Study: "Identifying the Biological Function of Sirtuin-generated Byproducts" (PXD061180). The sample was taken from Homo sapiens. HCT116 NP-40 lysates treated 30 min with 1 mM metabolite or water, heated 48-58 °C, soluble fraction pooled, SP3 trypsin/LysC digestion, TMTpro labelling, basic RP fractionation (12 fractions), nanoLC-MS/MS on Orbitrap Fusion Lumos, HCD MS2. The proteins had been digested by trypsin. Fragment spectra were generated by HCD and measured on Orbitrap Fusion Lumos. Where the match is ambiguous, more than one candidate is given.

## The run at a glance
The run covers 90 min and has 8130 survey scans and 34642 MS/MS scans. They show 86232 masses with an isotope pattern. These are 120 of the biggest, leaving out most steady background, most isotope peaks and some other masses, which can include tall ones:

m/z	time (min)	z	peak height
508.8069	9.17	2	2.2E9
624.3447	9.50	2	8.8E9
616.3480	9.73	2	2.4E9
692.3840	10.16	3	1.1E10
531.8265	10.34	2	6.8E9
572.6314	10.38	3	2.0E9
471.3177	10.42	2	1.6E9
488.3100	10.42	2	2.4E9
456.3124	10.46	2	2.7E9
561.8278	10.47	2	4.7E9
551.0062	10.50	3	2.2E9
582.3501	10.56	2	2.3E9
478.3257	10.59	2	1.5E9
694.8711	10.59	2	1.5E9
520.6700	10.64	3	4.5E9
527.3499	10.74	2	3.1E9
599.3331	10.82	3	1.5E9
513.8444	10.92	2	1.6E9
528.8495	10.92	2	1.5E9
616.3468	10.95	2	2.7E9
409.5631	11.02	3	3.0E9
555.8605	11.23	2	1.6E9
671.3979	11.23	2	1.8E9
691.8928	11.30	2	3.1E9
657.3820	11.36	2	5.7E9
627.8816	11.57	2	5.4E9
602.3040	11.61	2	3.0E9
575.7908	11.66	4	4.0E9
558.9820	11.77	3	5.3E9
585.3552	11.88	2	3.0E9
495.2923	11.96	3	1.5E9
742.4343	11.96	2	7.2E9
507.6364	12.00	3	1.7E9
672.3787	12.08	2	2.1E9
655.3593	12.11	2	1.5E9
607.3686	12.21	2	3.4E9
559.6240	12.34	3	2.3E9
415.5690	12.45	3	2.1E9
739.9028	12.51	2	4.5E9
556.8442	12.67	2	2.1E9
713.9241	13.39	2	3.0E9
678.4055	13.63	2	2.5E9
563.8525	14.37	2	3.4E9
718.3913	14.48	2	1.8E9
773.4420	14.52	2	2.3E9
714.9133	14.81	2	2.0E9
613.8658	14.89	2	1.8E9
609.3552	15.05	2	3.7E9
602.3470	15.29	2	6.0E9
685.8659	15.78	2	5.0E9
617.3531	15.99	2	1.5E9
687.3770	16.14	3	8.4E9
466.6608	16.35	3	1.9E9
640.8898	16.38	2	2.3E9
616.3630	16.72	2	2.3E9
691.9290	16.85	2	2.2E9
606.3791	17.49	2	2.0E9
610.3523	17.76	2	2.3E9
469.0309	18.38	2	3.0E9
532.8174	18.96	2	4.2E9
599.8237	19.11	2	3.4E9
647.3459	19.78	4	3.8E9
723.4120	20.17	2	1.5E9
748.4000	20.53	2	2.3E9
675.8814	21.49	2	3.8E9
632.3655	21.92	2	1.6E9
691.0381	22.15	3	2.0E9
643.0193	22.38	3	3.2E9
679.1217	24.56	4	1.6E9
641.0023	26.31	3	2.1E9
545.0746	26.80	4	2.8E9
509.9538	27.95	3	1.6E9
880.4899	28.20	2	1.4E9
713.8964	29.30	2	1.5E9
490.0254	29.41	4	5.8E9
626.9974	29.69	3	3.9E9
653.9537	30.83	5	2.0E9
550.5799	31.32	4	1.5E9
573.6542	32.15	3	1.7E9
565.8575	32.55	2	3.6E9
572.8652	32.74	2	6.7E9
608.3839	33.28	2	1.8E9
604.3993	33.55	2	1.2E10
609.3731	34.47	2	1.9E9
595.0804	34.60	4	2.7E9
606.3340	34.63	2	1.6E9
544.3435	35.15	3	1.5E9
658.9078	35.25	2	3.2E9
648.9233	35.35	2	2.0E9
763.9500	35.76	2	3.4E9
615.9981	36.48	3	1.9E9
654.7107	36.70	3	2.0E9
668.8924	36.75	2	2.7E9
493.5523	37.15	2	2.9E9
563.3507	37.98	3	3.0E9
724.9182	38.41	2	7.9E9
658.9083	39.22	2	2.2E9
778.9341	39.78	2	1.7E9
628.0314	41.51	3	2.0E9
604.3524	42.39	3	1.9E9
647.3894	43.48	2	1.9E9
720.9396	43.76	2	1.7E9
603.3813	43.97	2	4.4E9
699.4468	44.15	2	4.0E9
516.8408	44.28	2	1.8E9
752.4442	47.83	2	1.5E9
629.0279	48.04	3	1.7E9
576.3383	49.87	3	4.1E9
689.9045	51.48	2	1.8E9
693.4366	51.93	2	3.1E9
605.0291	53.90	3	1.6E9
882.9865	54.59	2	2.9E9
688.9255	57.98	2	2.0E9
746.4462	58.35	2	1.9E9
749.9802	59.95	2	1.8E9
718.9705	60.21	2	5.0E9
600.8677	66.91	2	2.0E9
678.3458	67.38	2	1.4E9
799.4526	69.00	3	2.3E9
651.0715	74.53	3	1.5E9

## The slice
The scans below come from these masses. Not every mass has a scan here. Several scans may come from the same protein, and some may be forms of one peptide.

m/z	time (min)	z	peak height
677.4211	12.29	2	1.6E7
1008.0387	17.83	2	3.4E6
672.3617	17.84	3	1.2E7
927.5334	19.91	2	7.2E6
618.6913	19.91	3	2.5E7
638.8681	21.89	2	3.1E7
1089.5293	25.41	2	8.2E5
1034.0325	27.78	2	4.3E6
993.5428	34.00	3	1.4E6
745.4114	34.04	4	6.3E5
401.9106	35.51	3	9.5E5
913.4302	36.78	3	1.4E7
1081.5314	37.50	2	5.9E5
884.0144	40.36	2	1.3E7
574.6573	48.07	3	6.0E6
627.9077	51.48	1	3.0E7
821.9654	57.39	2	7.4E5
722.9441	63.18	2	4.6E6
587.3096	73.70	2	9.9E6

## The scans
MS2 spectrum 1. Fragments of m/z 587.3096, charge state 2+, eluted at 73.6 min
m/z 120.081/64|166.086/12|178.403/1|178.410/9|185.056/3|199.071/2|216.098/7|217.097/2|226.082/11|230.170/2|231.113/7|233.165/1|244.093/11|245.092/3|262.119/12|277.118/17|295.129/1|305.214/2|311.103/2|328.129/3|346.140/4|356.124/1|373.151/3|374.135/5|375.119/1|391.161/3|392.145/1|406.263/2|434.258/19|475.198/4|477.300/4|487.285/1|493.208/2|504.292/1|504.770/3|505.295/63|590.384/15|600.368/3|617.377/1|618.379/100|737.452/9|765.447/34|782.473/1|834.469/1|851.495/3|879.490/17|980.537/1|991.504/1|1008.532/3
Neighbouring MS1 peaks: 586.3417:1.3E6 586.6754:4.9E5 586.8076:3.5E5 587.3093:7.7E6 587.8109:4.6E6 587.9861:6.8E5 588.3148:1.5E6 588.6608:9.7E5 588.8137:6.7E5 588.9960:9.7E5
Peak assignments: y1+ +F at 166.086; y2+ +E at 295.129; b1+ +(tmtpro)-E at 434.258; b2+ +A at 505.295; b3+ +L at 618.379; b4+ +F at 765.447; b5+ +N at 879.490; b6+ +E at 1008.532; y2-H2O+ at 277.118; y3-H2O+ at 391.161; y3-NH3+ at 392.145; b2-H2O+ at 487.285; b3-H2O+ at 600.368; b6-NH3+ at 991.504; a1+ at 406.263; a2+ at 477.300; a3+ at 590.384; a4+ at 737.452; a5+ at 851.495; a6+ at 980.537; NE-CO internal at 216.098; NE-H2O internal at 226.082; NE internal at 244.093; FN internal at 262.119; Imm-F at 120.081; intact tag at 305.214
Assignment: (tmtpro)-EALFNEF
How sure: high, 99%
Protein: Transcription elongation regulator 1 (TCERG1, O14776)

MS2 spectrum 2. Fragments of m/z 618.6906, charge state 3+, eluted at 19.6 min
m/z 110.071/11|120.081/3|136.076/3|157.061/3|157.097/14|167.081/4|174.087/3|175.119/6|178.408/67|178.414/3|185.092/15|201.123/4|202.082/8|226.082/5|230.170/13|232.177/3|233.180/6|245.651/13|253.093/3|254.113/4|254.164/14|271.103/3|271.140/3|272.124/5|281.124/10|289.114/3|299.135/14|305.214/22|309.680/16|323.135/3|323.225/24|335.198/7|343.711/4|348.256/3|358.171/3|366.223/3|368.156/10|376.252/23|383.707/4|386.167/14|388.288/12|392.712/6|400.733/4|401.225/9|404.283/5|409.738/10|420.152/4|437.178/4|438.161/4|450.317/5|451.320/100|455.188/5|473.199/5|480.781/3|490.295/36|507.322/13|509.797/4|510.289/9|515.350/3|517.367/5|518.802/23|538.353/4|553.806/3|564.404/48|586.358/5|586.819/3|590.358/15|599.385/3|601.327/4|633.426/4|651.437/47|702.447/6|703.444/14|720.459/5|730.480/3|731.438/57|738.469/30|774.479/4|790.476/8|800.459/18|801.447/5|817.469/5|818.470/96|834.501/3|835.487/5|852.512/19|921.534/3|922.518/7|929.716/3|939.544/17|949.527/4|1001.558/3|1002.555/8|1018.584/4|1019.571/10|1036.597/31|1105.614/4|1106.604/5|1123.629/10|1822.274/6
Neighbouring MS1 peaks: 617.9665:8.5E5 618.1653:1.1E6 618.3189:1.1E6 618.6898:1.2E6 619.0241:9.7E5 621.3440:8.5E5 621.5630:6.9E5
Peak assignments: y1+ +K(tmtpro) at 451.320; y2+ +L at 564.404; y3+ +S at 651.437; y4+ +S at 738.469; y5+ +N at 852.512; y6+ +S at 939.544; y7+ +P at 1036.597; y7++ at 518.802; y8+ +S at 1123.629; b1+ +(tmtpro)-A at 376.252; b2+ +N at 490.295; b4+ +QI at 731.438; b5+ +S at 818.470; b7+ +PS at 1002.555; y3-H2O+ at 633.426; y4-H2O+ at 720.459; y5-H2O+ at 834.501; y5-NH3+ at 835.487; y6-H2O+ at 921.534; y6-NH3+ at 922.518; y7-H2O+ at 1018.584; y7-NH3+ at 1019.571; y7-H2O++ at 509.797; y7-NH3++ at 510.289; y8-H2O+ at 1105.614; y8-NH3+ at 1106.604; y8-NH3++ at 553.806; b3-NH3+ at 601.327; b5-H2O+ at 800.459; b5-NH3+ at 801.447; a1+ at 348.256; a3+ at 590.358; a4+ at 703.444; a5+ at 790.476; SP-CO internal at 157.097; SP-H2O internal at 167.081; SN-CO internal at 174.087; SP internal at 185.092; IS internal at 201.123; SN internal at 202.082; SPS-H2O internal at 254.113; SNS-H2O internal at 271.103; SPS internal at 272.124; PSN-H2O internal at 281.124; SNS internal at 289.114; PSN internal at 299.135; SPSN internal at 386.167; PSNSS internal at 473.199; intact tag at 305.214
Assignment: (tmtpro)-ANQISPSNSSLK(tmtpro)
How sure: high, 99%
Protein: B-cell CLL/lymphoma 9-like protein (BCL9L, Q86UU0)

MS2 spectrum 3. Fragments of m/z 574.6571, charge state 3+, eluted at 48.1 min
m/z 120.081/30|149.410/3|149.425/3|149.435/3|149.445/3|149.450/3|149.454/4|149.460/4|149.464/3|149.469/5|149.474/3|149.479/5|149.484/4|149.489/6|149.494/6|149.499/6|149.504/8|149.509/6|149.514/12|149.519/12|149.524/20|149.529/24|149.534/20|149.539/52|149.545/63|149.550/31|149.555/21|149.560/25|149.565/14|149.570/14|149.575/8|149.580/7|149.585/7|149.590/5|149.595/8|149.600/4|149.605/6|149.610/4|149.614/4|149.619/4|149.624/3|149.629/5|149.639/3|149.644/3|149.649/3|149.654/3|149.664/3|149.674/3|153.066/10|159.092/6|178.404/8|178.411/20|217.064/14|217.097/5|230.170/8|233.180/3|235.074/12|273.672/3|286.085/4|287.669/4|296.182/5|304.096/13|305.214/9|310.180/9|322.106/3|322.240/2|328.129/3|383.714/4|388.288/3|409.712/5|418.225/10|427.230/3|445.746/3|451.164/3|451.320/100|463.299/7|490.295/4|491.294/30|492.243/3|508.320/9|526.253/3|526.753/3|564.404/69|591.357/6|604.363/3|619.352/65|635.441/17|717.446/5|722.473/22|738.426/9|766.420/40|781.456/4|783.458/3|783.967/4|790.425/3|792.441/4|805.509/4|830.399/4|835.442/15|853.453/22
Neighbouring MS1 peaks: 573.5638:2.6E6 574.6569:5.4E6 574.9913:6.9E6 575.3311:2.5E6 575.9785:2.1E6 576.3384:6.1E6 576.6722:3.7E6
Peak assignments: y1+ +K(tmtpro) at 451.320; y2+ +I at 564.404; y3+ +A at 635.441; y4+ +S at 722.473; b1+ +(tmtpro)-W at 491.294; b2+ +Q at 619.352; b3+ +F at 766.420; b4+ +S at 853.453; y5-CH4SO+ at 805.509; b4-H2O+ at 835.442; a1+ at 463.299; a2+ at 591.357; a3+ at 738.426; SM(ox)S-H2O internal at 304.096; SM(ox)S internal at 322.106; Imm-F at 120.081; Imm-W at 159.092; intact tag at 305.214
Assignment: (tmtpro)-WQFSM(ox)SAIK(tmtpro)
How sure: high, 99%
Protein: Transcription elongation regulator 1 (TCERG1, O14776)

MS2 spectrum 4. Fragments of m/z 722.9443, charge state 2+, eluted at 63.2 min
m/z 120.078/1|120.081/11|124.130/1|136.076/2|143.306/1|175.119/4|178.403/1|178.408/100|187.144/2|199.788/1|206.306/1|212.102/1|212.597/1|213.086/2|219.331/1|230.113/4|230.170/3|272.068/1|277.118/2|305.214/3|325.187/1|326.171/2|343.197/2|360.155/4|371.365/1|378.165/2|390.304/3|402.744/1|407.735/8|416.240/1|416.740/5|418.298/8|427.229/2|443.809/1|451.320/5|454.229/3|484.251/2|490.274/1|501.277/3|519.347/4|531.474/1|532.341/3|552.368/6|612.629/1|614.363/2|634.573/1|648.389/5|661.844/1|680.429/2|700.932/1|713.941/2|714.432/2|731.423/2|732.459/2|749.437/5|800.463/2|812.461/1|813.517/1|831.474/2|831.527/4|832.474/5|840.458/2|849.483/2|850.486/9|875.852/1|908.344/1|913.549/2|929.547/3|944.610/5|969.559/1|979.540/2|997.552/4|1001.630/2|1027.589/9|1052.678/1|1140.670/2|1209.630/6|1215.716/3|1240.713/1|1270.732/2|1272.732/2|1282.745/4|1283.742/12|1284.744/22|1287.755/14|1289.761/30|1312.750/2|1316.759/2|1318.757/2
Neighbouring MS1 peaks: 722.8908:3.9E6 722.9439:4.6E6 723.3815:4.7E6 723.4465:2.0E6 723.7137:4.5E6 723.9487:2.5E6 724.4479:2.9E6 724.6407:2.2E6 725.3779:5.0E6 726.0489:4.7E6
Peak assignments: y1+ +R at 175.119; y5+ at 501.277; y6+ +L at 614.363; y8+ +SV at 800.463; y9+ +L at 913.549; y10+ +N at 1027.589; b1+ +(tmtpro)-I at 418.298; b2+ +N at 532.341; b4+ +LS at 732.459; b5+ +V at 831.527; b6+ +L at 944.610; b7+ +G at 1001.630; y4-NH3+ at 427.229; y5-NH3+ at 484.251; b5-H2O+ at 813.517; a1+ at 390.304; p-H2O++ at 713.941; p-NH3++ at 714.432; intact tag at 305.214
Assignment: (tmtpro)-INLSVLGPATR
How sure: fairly high, 90%
Protein: Probable ATP-dependent RNA helicase DHX34 (DHX34, Q14147)

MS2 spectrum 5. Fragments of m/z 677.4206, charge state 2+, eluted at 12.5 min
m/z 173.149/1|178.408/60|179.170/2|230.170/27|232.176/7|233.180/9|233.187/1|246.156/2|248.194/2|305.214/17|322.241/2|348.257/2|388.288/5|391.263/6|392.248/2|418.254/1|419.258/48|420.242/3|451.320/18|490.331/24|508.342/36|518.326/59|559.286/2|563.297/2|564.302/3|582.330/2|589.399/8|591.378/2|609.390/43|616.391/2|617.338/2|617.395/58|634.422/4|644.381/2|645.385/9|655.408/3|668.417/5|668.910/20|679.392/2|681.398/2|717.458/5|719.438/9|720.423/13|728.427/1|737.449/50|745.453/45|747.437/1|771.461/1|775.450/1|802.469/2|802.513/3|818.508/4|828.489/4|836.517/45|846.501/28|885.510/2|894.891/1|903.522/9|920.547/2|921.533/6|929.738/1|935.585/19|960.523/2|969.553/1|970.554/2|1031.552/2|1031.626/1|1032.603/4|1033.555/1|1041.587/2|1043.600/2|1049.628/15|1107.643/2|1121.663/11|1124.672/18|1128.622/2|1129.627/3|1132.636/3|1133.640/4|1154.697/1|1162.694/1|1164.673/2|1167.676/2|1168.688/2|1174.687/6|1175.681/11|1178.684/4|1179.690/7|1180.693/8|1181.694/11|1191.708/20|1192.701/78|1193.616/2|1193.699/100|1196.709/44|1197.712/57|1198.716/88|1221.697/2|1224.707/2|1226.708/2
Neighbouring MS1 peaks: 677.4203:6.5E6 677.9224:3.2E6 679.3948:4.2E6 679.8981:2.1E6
Peak assignments: y1+ +K(tmtpro) at 451.320; y2+ +G at 508.342; y3+ +T at 609.390; y4+ +Q at 737.449; y5+ +V at 836.517; y6+ +V at 935.585; b1+ +(tmtpro)-N at 419.258; b2+ +V at 518.326; b3+ +V at 617.395; b4+ +Q at 745.453; b5+ +T at 846.501; b6+ +G at 903.522; y3-H2O+ at 591.378; y4-H2O+ at 719.438; y4-NH3+ at 720.423; y5-H2O+ at 818.508; b4-NH3+ at 728.427; b5-H2O+ at 828.489; b6-H2O+ at 885.510; a1+ at 391.263; a2+ at 490.331; a3+ at 589.399; a4+ at 717.458; p-H2O++ at 668.417; p-NH3++ at 668.910; intact tag at 305.214
Assignment: (tmtpro)-NVVQTGK(tmtpro)
How sure: high, 99%
Protein: Late secretory pathway protein AVL9 homolog (AVL9, Q8NBF6)

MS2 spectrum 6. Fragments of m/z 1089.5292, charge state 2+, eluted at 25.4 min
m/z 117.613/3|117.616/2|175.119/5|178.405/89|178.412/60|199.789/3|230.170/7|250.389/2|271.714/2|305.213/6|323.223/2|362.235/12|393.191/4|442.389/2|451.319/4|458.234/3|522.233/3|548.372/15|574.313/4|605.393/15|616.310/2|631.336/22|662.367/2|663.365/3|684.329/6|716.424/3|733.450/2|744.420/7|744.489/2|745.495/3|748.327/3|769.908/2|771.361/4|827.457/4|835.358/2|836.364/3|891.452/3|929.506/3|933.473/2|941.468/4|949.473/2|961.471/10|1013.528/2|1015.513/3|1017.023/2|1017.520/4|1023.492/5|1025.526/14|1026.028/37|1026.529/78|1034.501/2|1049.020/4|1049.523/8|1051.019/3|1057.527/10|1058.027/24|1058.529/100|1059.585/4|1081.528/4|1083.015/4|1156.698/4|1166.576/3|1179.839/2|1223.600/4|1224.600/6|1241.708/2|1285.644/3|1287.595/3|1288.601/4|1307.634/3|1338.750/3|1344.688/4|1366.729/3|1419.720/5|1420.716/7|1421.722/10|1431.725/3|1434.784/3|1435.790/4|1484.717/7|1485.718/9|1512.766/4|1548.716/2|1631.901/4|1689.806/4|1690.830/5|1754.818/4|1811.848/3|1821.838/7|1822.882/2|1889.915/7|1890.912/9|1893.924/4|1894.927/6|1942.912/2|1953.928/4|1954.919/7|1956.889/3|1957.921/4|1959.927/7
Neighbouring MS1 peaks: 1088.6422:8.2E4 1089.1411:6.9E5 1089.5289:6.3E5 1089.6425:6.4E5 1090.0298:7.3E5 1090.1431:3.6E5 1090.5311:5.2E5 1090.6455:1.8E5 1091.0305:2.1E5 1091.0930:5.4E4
Peak assignments: y1+ +R at 175.119; y3+ +M(ox)A at 393.191; y4+ +E at 522.233; y6+ +PE at 748.327; y7+ +S at 835.358; y12+ at 1287.595; b1+ +(tmtpro)-G at 362.235; b4+ +PGD at 631.336; b5+ +L at 744.420; b6+ +M(ox) at 891.452; y4-CH4SO+ at 458.234; y6-CH4SO+ at 684.329; y7-CH4SO+ at 771.361; y9-CH4SO+ at 941.468; y11-CH4SO+ at 1166.576; y12-CH4SO+ at 1223.600; b6-CH4SO+ at 827.457; b12-CH4SO+ at 1366.729; a5+ at 716.424; p-CH4SO++ at 1057.527; intact tag at 305.213; p-CH4SO++ 13C at 1058.027; y12+ 13C at 1288.601
Assignment: (tmtpro)-GPGDLM(ox)GPQGLSPEEM(ox)AR
How sure: fairly high, 90%
Protein: B-cell CLL/lymphoma 9-like protein (BCL9L, Q86UU0)

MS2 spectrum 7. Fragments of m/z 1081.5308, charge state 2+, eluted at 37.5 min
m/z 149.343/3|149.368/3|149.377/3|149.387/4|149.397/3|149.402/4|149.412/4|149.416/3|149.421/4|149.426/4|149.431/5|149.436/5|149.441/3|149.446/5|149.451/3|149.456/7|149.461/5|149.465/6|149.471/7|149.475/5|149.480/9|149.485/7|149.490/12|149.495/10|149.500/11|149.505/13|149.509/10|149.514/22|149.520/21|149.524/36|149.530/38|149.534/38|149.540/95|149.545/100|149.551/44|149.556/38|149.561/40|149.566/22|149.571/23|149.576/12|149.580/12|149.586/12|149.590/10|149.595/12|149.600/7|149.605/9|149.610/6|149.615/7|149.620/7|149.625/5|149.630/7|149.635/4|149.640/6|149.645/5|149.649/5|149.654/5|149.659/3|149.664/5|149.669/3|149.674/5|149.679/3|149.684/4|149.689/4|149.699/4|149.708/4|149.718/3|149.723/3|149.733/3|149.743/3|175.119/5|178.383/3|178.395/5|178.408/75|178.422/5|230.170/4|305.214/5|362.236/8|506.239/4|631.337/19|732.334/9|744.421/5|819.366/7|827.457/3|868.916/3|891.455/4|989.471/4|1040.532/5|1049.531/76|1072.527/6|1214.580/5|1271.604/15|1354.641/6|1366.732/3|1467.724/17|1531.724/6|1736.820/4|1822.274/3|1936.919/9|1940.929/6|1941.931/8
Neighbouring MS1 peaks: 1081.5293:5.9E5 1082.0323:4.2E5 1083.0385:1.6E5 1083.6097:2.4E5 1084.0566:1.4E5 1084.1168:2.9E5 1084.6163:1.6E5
Compared with scan 6, this peptide measures about 16.00 Da lighter. The peaks in common include scan 6's b1+, b4+, b5+, b6+ and y1+. Shifted by that mass: that scan's y4+ to 506.239, y6+ to 732.334, y7+ to 819.366, y12+ to 1271.604.
Peak assignments: y1+ +R at 175.119; y4+ +EMA at 506.239; y6+ +PE at 732.334; y7+ +S at 819.366; y9+ +GL at 989.471; y11+ +PQ at 1214.580; y12+ +G at 1271.604; y14+ +LM(ox) at 1531.724; b1+ +(tmtpro)-G at 362.236; b4+ +PGD at 631.337; b5+ +L at 744.421; b6+ +M(ox) at 891.455; y13-CH4SO+ at 1354.641; y14-CH4SO+ at 1467.724; y17-CH4SO+ at 1736.820; b6-CH4SO+ at 827.457; b12-CH4SO+ at 1366.732; p-CH4SO++ at 1049.531; p-H2O++ at 1072.527; intact tag at 305.214
Assignment: (tmtpro)-GPGDLM(ox)GPQGLSPEEMAR
How sure: fairly high, 90%
Protein: B-cell CLL/lymphoma 9-like protein (BCL9L, Q86UU0)

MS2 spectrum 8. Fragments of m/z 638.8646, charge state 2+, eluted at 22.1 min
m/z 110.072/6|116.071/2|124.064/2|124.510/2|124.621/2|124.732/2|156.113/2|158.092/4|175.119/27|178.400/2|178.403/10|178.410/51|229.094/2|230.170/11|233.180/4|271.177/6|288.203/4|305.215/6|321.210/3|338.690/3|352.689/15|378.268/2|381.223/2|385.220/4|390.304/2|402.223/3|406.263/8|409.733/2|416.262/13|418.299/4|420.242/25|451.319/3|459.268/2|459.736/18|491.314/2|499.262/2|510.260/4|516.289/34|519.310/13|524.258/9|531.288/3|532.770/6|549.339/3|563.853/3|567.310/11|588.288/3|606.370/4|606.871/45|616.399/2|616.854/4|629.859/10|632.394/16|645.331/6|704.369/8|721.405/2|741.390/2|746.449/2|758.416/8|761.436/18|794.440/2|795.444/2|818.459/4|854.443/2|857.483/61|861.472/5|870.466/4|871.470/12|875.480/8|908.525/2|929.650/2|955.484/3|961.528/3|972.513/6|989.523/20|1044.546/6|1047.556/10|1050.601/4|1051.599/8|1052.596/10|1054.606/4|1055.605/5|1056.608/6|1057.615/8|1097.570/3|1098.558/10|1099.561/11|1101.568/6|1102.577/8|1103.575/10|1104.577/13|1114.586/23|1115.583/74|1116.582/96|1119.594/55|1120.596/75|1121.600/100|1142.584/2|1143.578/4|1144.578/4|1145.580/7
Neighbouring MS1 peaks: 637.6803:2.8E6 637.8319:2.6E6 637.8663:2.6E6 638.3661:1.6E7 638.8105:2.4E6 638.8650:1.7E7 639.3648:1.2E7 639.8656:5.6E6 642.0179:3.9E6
Peak assignments: y1+ +R at 175.119; y2+ +L at 288.203; y4+ +GN at 459.268; y5+ +G at 516.289; y6+ +E at 645.331; y7+ +L at 758.416; y8+ +V at 857.483; b1+ +(tmtpro)-D at 420.242; b2+ +V at 519.310; b3+ +L at 632.394; b4+ +E at 761.436; b5+ +G at 818.459; b6+ +G at 875.480; b7+ +N at 989.523; y1-NH3+ at 158.092; y2-NH3+ at 271.177; y3-NH3+ at 385.220; y5-NH3+ at 499.262; y7-NH3+ at 741.390; a2+ at 491.314; a7+ at 961.528; p-H2O++ at 629.859; GGN internal at 229.094; intact tag at 305.215
Assignment: (tmtpro)-DVLEGGNLR
How sure: high, 99%
Protein: Protein Smaug homolog 2 (SAMD4B, Q5PRF9)

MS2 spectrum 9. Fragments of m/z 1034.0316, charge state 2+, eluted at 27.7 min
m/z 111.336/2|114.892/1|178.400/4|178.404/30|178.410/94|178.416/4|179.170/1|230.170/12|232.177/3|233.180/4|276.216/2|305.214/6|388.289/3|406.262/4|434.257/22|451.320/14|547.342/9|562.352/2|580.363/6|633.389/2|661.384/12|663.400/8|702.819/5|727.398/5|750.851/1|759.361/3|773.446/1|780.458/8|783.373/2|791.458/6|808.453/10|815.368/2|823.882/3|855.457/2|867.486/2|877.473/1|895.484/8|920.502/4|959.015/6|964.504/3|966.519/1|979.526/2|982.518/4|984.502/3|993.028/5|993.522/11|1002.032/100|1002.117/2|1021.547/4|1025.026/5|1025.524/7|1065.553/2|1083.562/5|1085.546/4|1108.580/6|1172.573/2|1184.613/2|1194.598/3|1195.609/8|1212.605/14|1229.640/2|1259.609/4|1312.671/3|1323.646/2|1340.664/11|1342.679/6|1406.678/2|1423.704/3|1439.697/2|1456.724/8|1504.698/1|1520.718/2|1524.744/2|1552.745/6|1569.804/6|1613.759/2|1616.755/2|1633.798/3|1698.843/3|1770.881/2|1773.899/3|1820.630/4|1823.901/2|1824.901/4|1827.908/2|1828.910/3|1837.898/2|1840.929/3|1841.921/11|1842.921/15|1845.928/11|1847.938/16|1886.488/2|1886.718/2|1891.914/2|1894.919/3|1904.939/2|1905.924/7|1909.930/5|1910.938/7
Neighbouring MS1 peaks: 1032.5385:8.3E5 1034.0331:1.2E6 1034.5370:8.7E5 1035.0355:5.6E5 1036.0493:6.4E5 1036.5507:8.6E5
Peak assignments: y1+ +K(tmtpro) at 451.320; y2+ +E at 580.363; y3+ +M(ox) at 727.398; y4+ +Q at 855.457; y5+ +E at 984.502; y6+ +T at 1085.546; y7+ +S at 1172.573; y8+ +S at 1259.609; y9+ +F at 1406.678; y10+ +N at 1520.718; y11+ +L at 1633.798; b1+ +(tmtpro)-E at 434.257; b2+ +L at 547.342; b3+ +N at 661.384; b4+ +F at 808.453; b5+ +S at 895.484; b6+ +S at 982.518; b7+ +T at 1083.562; b8+ +E at 1212.605; b9+ +Q at 1340.664; b11+ +M(ox)E at 1616.755; y2-H2O+ at 562.352; y3-CH4SO+ at 663.400; y4-CH4SO+ at 791.458; y5-CH4SO+ at 920.502; y6-CH4SO+ at 1021.547; y7-CH4SO+ at 1108.580; y8-CH4SO+ at 1195.609; y9-CH4SO+ at 1342.679; y10-CH4SO+ at 1456.724; y11-CH4SO+ at 1569.804; b5-H2O+ at 877.473; b6-H2O+ at 964.504; b7-H2O+ at 1065.553; b8-H2O+ at 1194.598; b9-NH3+ at 1323.646; b10-CH4SO+ at 1423.704; b11-CH4SO+ at 1552.745; a1+ at 406.262; a3+ at 633.389; a4+ at 780.458; a5+ at 867.486; a8+ at 1184.613; a9+ at 1312.671; p-CH4SO++ at 1002.032; p-H2O++ at 1025.026; p-NH3++ at 1025.524; intact tag at 305.214
Assignment: (tmtpro)-ELNFSSTEQM(ox)EK(tmtpro)
How sure: high, 99%
Protein: Retinal rod rhodopsin-sensitive cGMP 3',5'-cyclic phosphodiesterase subunit delta (PDE6D, O43924)

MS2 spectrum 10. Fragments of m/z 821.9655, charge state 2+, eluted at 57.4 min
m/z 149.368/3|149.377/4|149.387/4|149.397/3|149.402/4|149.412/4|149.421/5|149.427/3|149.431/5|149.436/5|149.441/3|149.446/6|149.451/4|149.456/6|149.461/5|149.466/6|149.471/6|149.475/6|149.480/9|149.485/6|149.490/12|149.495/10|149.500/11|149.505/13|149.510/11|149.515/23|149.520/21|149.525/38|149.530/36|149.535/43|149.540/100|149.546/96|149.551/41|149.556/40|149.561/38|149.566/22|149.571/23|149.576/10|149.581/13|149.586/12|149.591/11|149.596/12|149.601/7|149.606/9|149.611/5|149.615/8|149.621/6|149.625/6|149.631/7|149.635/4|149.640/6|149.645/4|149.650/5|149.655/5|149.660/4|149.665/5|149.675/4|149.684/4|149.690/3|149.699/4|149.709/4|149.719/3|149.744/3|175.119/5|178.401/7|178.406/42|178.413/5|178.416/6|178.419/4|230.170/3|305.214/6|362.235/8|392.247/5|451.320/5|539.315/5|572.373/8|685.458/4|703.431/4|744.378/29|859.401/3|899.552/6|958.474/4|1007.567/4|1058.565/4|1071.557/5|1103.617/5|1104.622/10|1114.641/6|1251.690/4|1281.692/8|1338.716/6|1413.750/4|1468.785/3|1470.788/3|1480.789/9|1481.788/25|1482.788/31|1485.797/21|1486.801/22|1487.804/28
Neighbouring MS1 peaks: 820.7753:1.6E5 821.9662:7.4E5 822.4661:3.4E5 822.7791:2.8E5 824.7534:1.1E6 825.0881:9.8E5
Peak assignments: y1+ +R at 175.119; y7+ at 744.378; y8+ +D at 859.401; y9+ +V at 958.474; y10+ +L at 1071.557; y12+ +PI at 1281.692; b1+ +(tmtpro)-G at 362.235; b3+ +PI at 572.373; b4+ +L at 685.458; b6+ +VD at 899.552; b9+ +TGG at 1114.641; intact tag at 305.214
Assignment: (tmtpro)-GPILVDTGGPWAR
How sure: fairly high, 90%
Protein: Metallo-beta-lactamase domain-containing protein 1 (MBLAC1, A4D2B0)

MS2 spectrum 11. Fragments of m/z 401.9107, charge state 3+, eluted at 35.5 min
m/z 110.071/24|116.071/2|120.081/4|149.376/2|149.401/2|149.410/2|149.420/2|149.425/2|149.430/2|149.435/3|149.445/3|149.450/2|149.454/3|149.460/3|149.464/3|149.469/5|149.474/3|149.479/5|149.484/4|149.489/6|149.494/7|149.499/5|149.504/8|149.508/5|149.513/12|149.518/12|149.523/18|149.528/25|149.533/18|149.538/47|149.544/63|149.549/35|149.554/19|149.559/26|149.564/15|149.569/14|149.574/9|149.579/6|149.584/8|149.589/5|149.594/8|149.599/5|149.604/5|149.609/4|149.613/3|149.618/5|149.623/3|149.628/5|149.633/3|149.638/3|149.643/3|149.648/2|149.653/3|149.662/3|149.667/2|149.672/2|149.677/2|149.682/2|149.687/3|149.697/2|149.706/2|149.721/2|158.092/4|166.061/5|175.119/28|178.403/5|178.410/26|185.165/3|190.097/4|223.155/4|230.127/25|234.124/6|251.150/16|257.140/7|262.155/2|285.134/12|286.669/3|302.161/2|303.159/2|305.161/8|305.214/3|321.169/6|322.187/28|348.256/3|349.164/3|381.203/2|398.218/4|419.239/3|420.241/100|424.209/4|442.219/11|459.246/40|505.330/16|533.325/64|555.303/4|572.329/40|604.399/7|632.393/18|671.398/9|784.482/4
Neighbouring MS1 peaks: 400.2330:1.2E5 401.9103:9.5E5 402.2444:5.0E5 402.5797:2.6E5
Peak assignments: y1+ +R at 175.119; y2+ +F at 322.187; y3+ +H at 459.246; y3++ at 230.127; y4+ +L at 572.329; y4++ at 286.669; y5+ +V at 671.398; y6+ +L at 784.482; b1+ +(tmtpro)-D at 420.241; b2+ +L at 533.325; b3+ +V at 632.393; y1-NH3+ at 158.092; y2-NH3+ at 305.161; y3-NH3+ at 442.219; y4-NH3+ at 555.303; a2+ at 505.330; a3+ at 604.399; LH-CO internal at 223.155; LH internal at 251.150; HF-CO internal at 257.140; HF internal at 285.134; LHF internal at 398.218; Imm-H at 110.071; Imm-F at 120.081; intact tag at 305.214
Assignment: (tmtpro)-DLVLHFR
How sure: high, 99%
Protein: Late secretory pathway protein AVL9 homolog (AVL9, Q8NBF6)

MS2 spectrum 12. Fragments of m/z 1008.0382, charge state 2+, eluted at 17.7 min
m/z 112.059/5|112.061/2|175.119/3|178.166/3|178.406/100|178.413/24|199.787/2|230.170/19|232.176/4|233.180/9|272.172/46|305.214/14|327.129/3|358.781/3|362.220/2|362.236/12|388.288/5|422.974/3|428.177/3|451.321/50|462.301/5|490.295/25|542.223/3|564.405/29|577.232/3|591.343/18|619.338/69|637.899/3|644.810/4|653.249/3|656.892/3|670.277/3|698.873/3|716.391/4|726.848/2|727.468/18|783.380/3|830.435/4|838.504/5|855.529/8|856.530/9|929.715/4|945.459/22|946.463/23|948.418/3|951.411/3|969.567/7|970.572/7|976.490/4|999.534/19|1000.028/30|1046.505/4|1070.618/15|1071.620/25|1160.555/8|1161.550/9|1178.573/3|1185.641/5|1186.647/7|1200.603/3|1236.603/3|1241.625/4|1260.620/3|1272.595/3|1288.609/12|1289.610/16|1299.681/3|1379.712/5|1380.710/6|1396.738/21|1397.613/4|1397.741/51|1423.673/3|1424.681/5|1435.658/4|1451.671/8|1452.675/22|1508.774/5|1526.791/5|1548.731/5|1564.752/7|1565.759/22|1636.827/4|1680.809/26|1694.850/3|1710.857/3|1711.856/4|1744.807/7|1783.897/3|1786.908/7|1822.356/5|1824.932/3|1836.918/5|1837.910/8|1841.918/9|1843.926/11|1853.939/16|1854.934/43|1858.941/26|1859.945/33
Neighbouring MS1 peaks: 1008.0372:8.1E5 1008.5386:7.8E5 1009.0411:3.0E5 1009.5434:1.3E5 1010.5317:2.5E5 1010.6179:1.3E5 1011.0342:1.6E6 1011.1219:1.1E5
Peak assignments: y1+ +K(tmtpro) at 451.321; y2+ +L at 564.405; y3+ +Y at 727.468; y4+ +Q at 855.529; y5+ +N at 969.567; y6+ +T at 1070.618; y7+ +D at 1185.641; y8+ +N at 1299.681; y9+ +P at 1396.738; y9++ at 698.873; b1+ +(tmtpro)-G at 362.236; b2+ +Q at 490.295; b3+ +E at 619.338; b4+ +P at 716.391; b5+ +N at 830.435; b6+ +D at 945.459; b7+ +T at 1046.505; b8+ +N at 1160.555; b9+ +Q at 1288.609; b10+ +Y at 1451.671; b11+ +L at 1564.752; y4-NH3+ at 838.504; y9-NH3+ at 1379.712; y11-NH3+ at 1636.827; a2+ at 462.301; a3+ at 591.343; a9+ at 1260.620; a10+ at 1423.673; p-NH3++ at 999.534; PND internal at 327.129; PNDT internal at 428.177; PNDTN internal at 542.223; PNDTNQ internal at 670.277; intact tag at 305.214; b6+ 13C at 946.463; y5+ 13C at 970.572; p-NH3++ 13C at 1000.028; b8+ 13C at 1161.550; y7+ 13C at 1186.647; b9+ 13C at 1289.610; y9-NH3+ 13C at 1380.710
Assignment: (tmtpro)-GQEPNDTNQYLK(tmtpro)
How sure: high, 99%
Protein: Late secretory pathway protein AVL9 homolog (AVL9, Q8NBF6)

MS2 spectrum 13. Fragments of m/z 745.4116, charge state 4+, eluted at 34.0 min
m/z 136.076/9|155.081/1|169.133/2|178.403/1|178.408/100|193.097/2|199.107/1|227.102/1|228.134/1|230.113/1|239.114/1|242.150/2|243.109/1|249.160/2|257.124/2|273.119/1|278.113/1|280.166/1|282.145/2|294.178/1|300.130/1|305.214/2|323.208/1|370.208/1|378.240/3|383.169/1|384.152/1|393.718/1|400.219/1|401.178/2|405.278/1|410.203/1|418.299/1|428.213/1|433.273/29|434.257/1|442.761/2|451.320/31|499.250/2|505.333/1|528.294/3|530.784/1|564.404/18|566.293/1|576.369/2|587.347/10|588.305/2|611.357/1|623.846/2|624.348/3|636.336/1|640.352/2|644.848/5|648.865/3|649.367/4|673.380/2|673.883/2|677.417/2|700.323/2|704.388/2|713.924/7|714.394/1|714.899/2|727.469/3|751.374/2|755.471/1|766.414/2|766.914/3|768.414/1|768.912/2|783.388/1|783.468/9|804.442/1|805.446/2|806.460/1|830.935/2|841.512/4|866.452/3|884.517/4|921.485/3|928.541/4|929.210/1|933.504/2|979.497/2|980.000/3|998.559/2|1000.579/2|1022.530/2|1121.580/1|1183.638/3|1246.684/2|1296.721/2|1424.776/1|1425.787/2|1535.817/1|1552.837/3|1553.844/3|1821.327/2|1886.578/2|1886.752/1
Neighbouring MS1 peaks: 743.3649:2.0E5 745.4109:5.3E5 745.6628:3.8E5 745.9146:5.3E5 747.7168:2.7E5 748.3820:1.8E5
Peak assignments: y1+ +K(tmtpro) at 451.320; y2+ +I at 564.404; y3+ +Y at 727.469; y5+ +GG at 841.512; y6+ +S at 928.541; b1+ +(tmtpro)-Q at 433.273; b3+ +PG at 587.347; b5+ +PV at 783.468; b6+ +T at 884.517; b7+ +N at 998.559; b9+ +GQ at 1183.638; b10+ +L at 1296.721; b11+ +Q at 1424.776; b12+ +Q at 1552.837; b12-NH3+ at 1535.817; a1+ at 405.278; a5+ at 755.471; TGA internal at 230.113; TNG internal at 273.119; GGY internal at 278.113; NGQ internal at 300.130; QLQ internal at 370.208; TNGQ internal at 401.178; QPTT internal at 428.213; PTTGAA internal at 499.250; PGPVTN internal at 566.293; Imm-Y at 136.076; intact tag at 305.214; b12+ 13C at 1553.844
Assignment: (tmtpro)-QPGPVTNGQLQQPTTGAASGGYIK(tmtpro)
How sure: high, 99%
Protein: Synaptosomal-associated protein 23 (SNAP23, O00161)

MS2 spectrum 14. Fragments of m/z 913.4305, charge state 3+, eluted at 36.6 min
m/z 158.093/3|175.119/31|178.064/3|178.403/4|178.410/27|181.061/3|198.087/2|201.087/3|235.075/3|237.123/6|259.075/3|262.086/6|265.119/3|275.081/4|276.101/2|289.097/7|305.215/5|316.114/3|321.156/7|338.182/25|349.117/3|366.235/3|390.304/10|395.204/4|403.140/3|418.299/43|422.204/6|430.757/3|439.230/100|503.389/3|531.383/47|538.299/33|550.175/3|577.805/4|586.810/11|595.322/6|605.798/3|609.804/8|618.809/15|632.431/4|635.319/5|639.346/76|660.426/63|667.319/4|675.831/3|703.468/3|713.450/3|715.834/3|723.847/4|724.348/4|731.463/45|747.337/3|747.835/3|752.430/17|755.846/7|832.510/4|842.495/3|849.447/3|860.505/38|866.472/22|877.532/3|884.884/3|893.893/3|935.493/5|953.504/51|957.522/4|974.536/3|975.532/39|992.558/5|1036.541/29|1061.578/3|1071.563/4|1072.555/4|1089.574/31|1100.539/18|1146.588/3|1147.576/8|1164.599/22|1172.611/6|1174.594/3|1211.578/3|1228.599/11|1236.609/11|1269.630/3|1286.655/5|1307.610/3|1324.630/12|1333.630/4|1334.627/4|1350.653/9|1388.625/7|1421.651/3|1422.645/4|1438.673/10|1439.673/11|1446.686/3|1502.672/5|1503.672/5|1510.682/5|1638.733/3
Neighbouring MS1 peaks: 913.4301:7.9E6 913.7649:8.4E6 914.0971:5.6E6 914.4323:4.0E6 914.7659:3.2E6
Peak assignments: y1+ +R at 175.119; y2+ +Y at 338.182; y3+ +T at 439.230; y4+ +V at 538.299; y5+ +T at 639.346; y6+ +I at 752.430; y7+ +N at 866.472; y8+ +S at 953.504; y9+ +M(ox) at 1100.539; y10+ +Q at 1228.599; y11+ +C(cam) at 1388.625; y12+ +N at 1502.672; b1+ +(tmtpro)-L at 418.299; b2+ +I at 531.383; b3+ +E at 660.426; b4+ +A at 731.463; b5+ +E at 860.505; b6+ +D at 975.532; b7+ +N at 1089.574; b8+ +M(ox) at 1236.609; b9+ +N at 1350.653; b10+ +C(cam) at 1510.682; b11+ +Q at 1638.733; y1-NH3+ at 158.093; y2-NH3+ at 321.156; y3-NH3+ at 422.204; y7-NH3+ at 849.447; y8-H2O+ at 935.493; y9-CH4SO+ at 1036.541; y10-CH4SO+ at 1164.599; y10-NH3+ at 1211.578; y10-H2O++ at 605.798; y11-CH4SO+ at 1324.630; y12-CH4SO+ at 1438.673; b4-H2O+ at 713.450; b5-H2O+ at 842.495; b6-H2O+ at 957.522; b7-H2O+ at 1071.563; b7-NH3+ at 1072.555; b8-CH4SO+ at 1172.611; b9-CH4SO+ at 1286.655; b9-NH3+ at 1333.630; b10-CH4SO+ at 1446.686; a1+ at 390.304; a2+ at 503.389; a3+ at 632.431; a4+ at 703.468; a5+ at 832.510; a7+ at 1061.578; EA internal at 201.087; M(ox)S internal at 235.075; TY-CO internal at 237.123; NM(ox) internal at 262.086; TY internal at 265.119; NC(cam) internal at 275.081; QM(ox) internal at 276.101; C(cam)Q internal at 289.097; AED internal at 316.114; M(ox)SN internal at 349.117; NC(cam)Q internal at 403.140; M(ox)NC(cam)Q internal at 550.175; intact tag at 305.215; b9-NH3+ 13C at 1334.627; y12-CH4SO+ 13C at 1439.673; y12+ 13C at 1503.672
Assignment: (tmtpro)-LIEAEDNM(ox)NC(cam)QM(ox)SNITVTYR
How sure: high, 99%
Protein: Small nuclear ribonucleoprotein Sm D3 (SNRPD3, P62318)

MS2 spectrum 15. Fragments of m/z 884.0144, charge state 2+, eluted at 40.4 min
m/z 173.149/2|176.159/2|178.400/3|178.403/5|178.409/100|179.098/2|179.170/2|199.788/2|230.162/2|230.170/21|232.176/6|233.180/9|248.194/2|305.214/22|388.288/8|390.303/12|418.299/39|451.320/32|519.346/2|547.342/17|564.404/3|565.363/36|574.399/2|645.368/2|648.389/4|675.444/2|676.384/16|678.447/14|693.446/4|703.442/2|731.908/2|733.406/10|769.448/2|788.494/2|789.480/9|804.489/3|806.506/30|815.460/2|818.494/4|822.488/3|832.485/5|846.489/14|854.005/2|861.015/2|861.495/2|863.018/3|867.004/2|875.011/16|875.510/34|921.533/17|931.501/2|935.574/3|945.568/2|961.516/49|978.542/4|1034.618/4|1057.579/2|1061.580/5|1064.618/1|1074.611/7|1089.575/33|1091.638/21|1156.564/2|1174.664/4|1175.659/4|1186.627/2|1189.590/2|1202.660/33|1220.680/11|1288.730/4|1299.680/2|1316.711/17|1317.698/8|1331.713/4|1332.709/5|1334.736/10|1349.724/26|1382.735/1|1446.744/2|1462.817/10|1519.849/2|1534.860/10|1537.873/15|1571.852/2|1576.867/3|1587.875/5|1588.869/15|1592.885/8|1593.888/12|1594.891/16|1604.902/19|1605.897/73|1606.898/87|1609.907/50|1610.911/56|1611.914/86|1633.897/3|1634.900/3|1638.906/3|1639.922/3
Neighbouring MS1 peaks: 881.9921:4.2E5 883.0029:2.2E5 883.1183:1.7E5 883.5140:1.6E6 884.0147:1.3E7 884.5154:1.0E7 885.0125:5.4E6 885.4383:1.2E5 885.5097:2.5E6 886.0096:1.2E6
Peak assignments: y1+ +K(tmtpro) at 451.320; y2+ +N at 565.363; y3+ +I at 678.447; y4+ +Q at 806.506; y5+ +D at 921.533; y6+ +L at 1034.618; y7+ +G at 1091.638; y8+ +E at 1220.680; y9+ +E at 1349.724; b1+ +(tmtpro)-I at 418.299; b2+ +E at 547.342; b3+ +E at 676.384; b4+ +G at 733.406; b5+ +L at 846.489; b6+ +D at 961.516; b7+ +Q at 1089.575; b8+ +I at 1202.660; b9+ +N at 1316.711; y4-H2O+ at 788.494; y4-NH3+ at 789.480; y7-NH3+ at 1074.611; y9-H2O+ at 1331.713; b9-NH3+ at 1299.680; a1+ at 390.303; a2+ at 519.346; a3+ at 648.389; a5+ at 818.494; a7+ at 1061.580; a8+ at 1174.664; p-H2O++ at 875.011; intact tag at 305.214; a8+ 13C at 1175.659; y9-H2O+ 13C at 1332.709
Assignment: (tmtpro)-IEEGLDQINK(tmtpro)
How sure: high, 99%
Protein: Synaptosomal-associated protein 23 (SNAP23, O00161)

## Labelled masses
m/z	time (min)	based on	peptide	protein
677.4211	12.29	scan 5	(tmtpro)-NVVQTGK(tmtpro)	AVL9
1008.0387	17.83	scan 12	(tmtpro)-GQEPNDTNQYLK(tmtpro)	AVL9
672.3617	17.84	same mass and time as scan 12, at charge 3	(tmtpro)-GQEPNDTNQYLK(tmtpro)	AVL9
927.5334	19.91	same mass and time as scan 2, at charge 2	(tmtpro)-ANQISPSNSSLK(tmtpro)	BCL9L
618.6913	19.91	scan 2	(tmtpro)-ANQISPSNSSLK(tmtpro)	BCL9L
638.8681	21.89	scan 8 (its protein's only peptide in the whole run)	(tmtpro)-DVLEGGNLR	SAMD4B (rests on one peptide)
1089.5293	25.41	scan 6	(tmtpro)-GPGDLM(ox)GPQGLSPEEM(ox)AR	BCL9L
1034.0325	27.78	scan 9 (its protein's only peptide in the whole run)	(tmtpro)-ELNFSSTEQM(ox)EK(tmtpro)	PDE6D (rests on one peptide)
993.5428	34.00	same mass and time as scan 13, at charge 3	(tmtpro)-QPGPVTNGQLQQPTTGAASGGYIK(tmtpro)	SNAP23
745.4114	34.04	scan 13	(tmtpro)-QPGPVTNGQLQQPTTGAASGGYIK(tmtpro)	SNAP23
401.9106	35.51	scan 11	(tmtpro)-DLVLHFR	AVL9
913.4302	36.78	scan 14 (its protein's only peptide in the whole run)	(tmtpro)-LIEAEDNM(ox)NC(cam)QM(ox)SNITVTYR	SNRPD3 (rests on one peptide)
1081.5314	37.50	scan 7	(tmtpro)-GPGDLM(ox)GPQGLSPEEMAR	BCL9L
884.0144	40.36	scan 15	(tmtpro)-IEEGLDQINK(tmtpro)	SNAP23
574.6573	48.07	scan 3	(tmtpro)-WQFSM(ox)SAIK(tmtpro)	TCERG1
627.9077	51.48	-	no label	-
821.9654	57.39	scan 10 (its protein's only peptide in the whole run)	(tmtpro)-GPILVDTGGPWAR	MBLAC1 (rests on one peptide)
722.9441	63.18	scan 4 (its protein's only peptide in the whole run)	(tmtpro)-INLSVLGPATR	DHX34 (rests on one peptide)
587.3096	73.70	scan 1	(tmtpro)-EALFNEF	TCERG1

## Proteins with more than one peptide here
- Scans 1 and 3: 2 peptides of Transcription elongation regulator 1 (TCERG1, O14776). These scans cover residues 600-608 and 770-776 of its 1098 residues.
- Scans 2, 6 and 7: 2 peptides of B-cell CLL/lymphoma 9-like protein (BCL9L, Q86UU0). These scans cover residues 84-95 and 802-819 of its 1499 residues.
- Scans 5, 11 and 12: 3 peptides of Late secretory pathway protein AVL9 homolog (AVL9, Q8NBF6). These scans cover residues 182-188, 306-317 and 602-608 of its 648 residues.
- Scans 13 and 15: 2 peptides of Synaptosomal-associated protein 23 (SNAP23, O00161). These scans cover residues 55-64 and 118-141 of its 211 residues.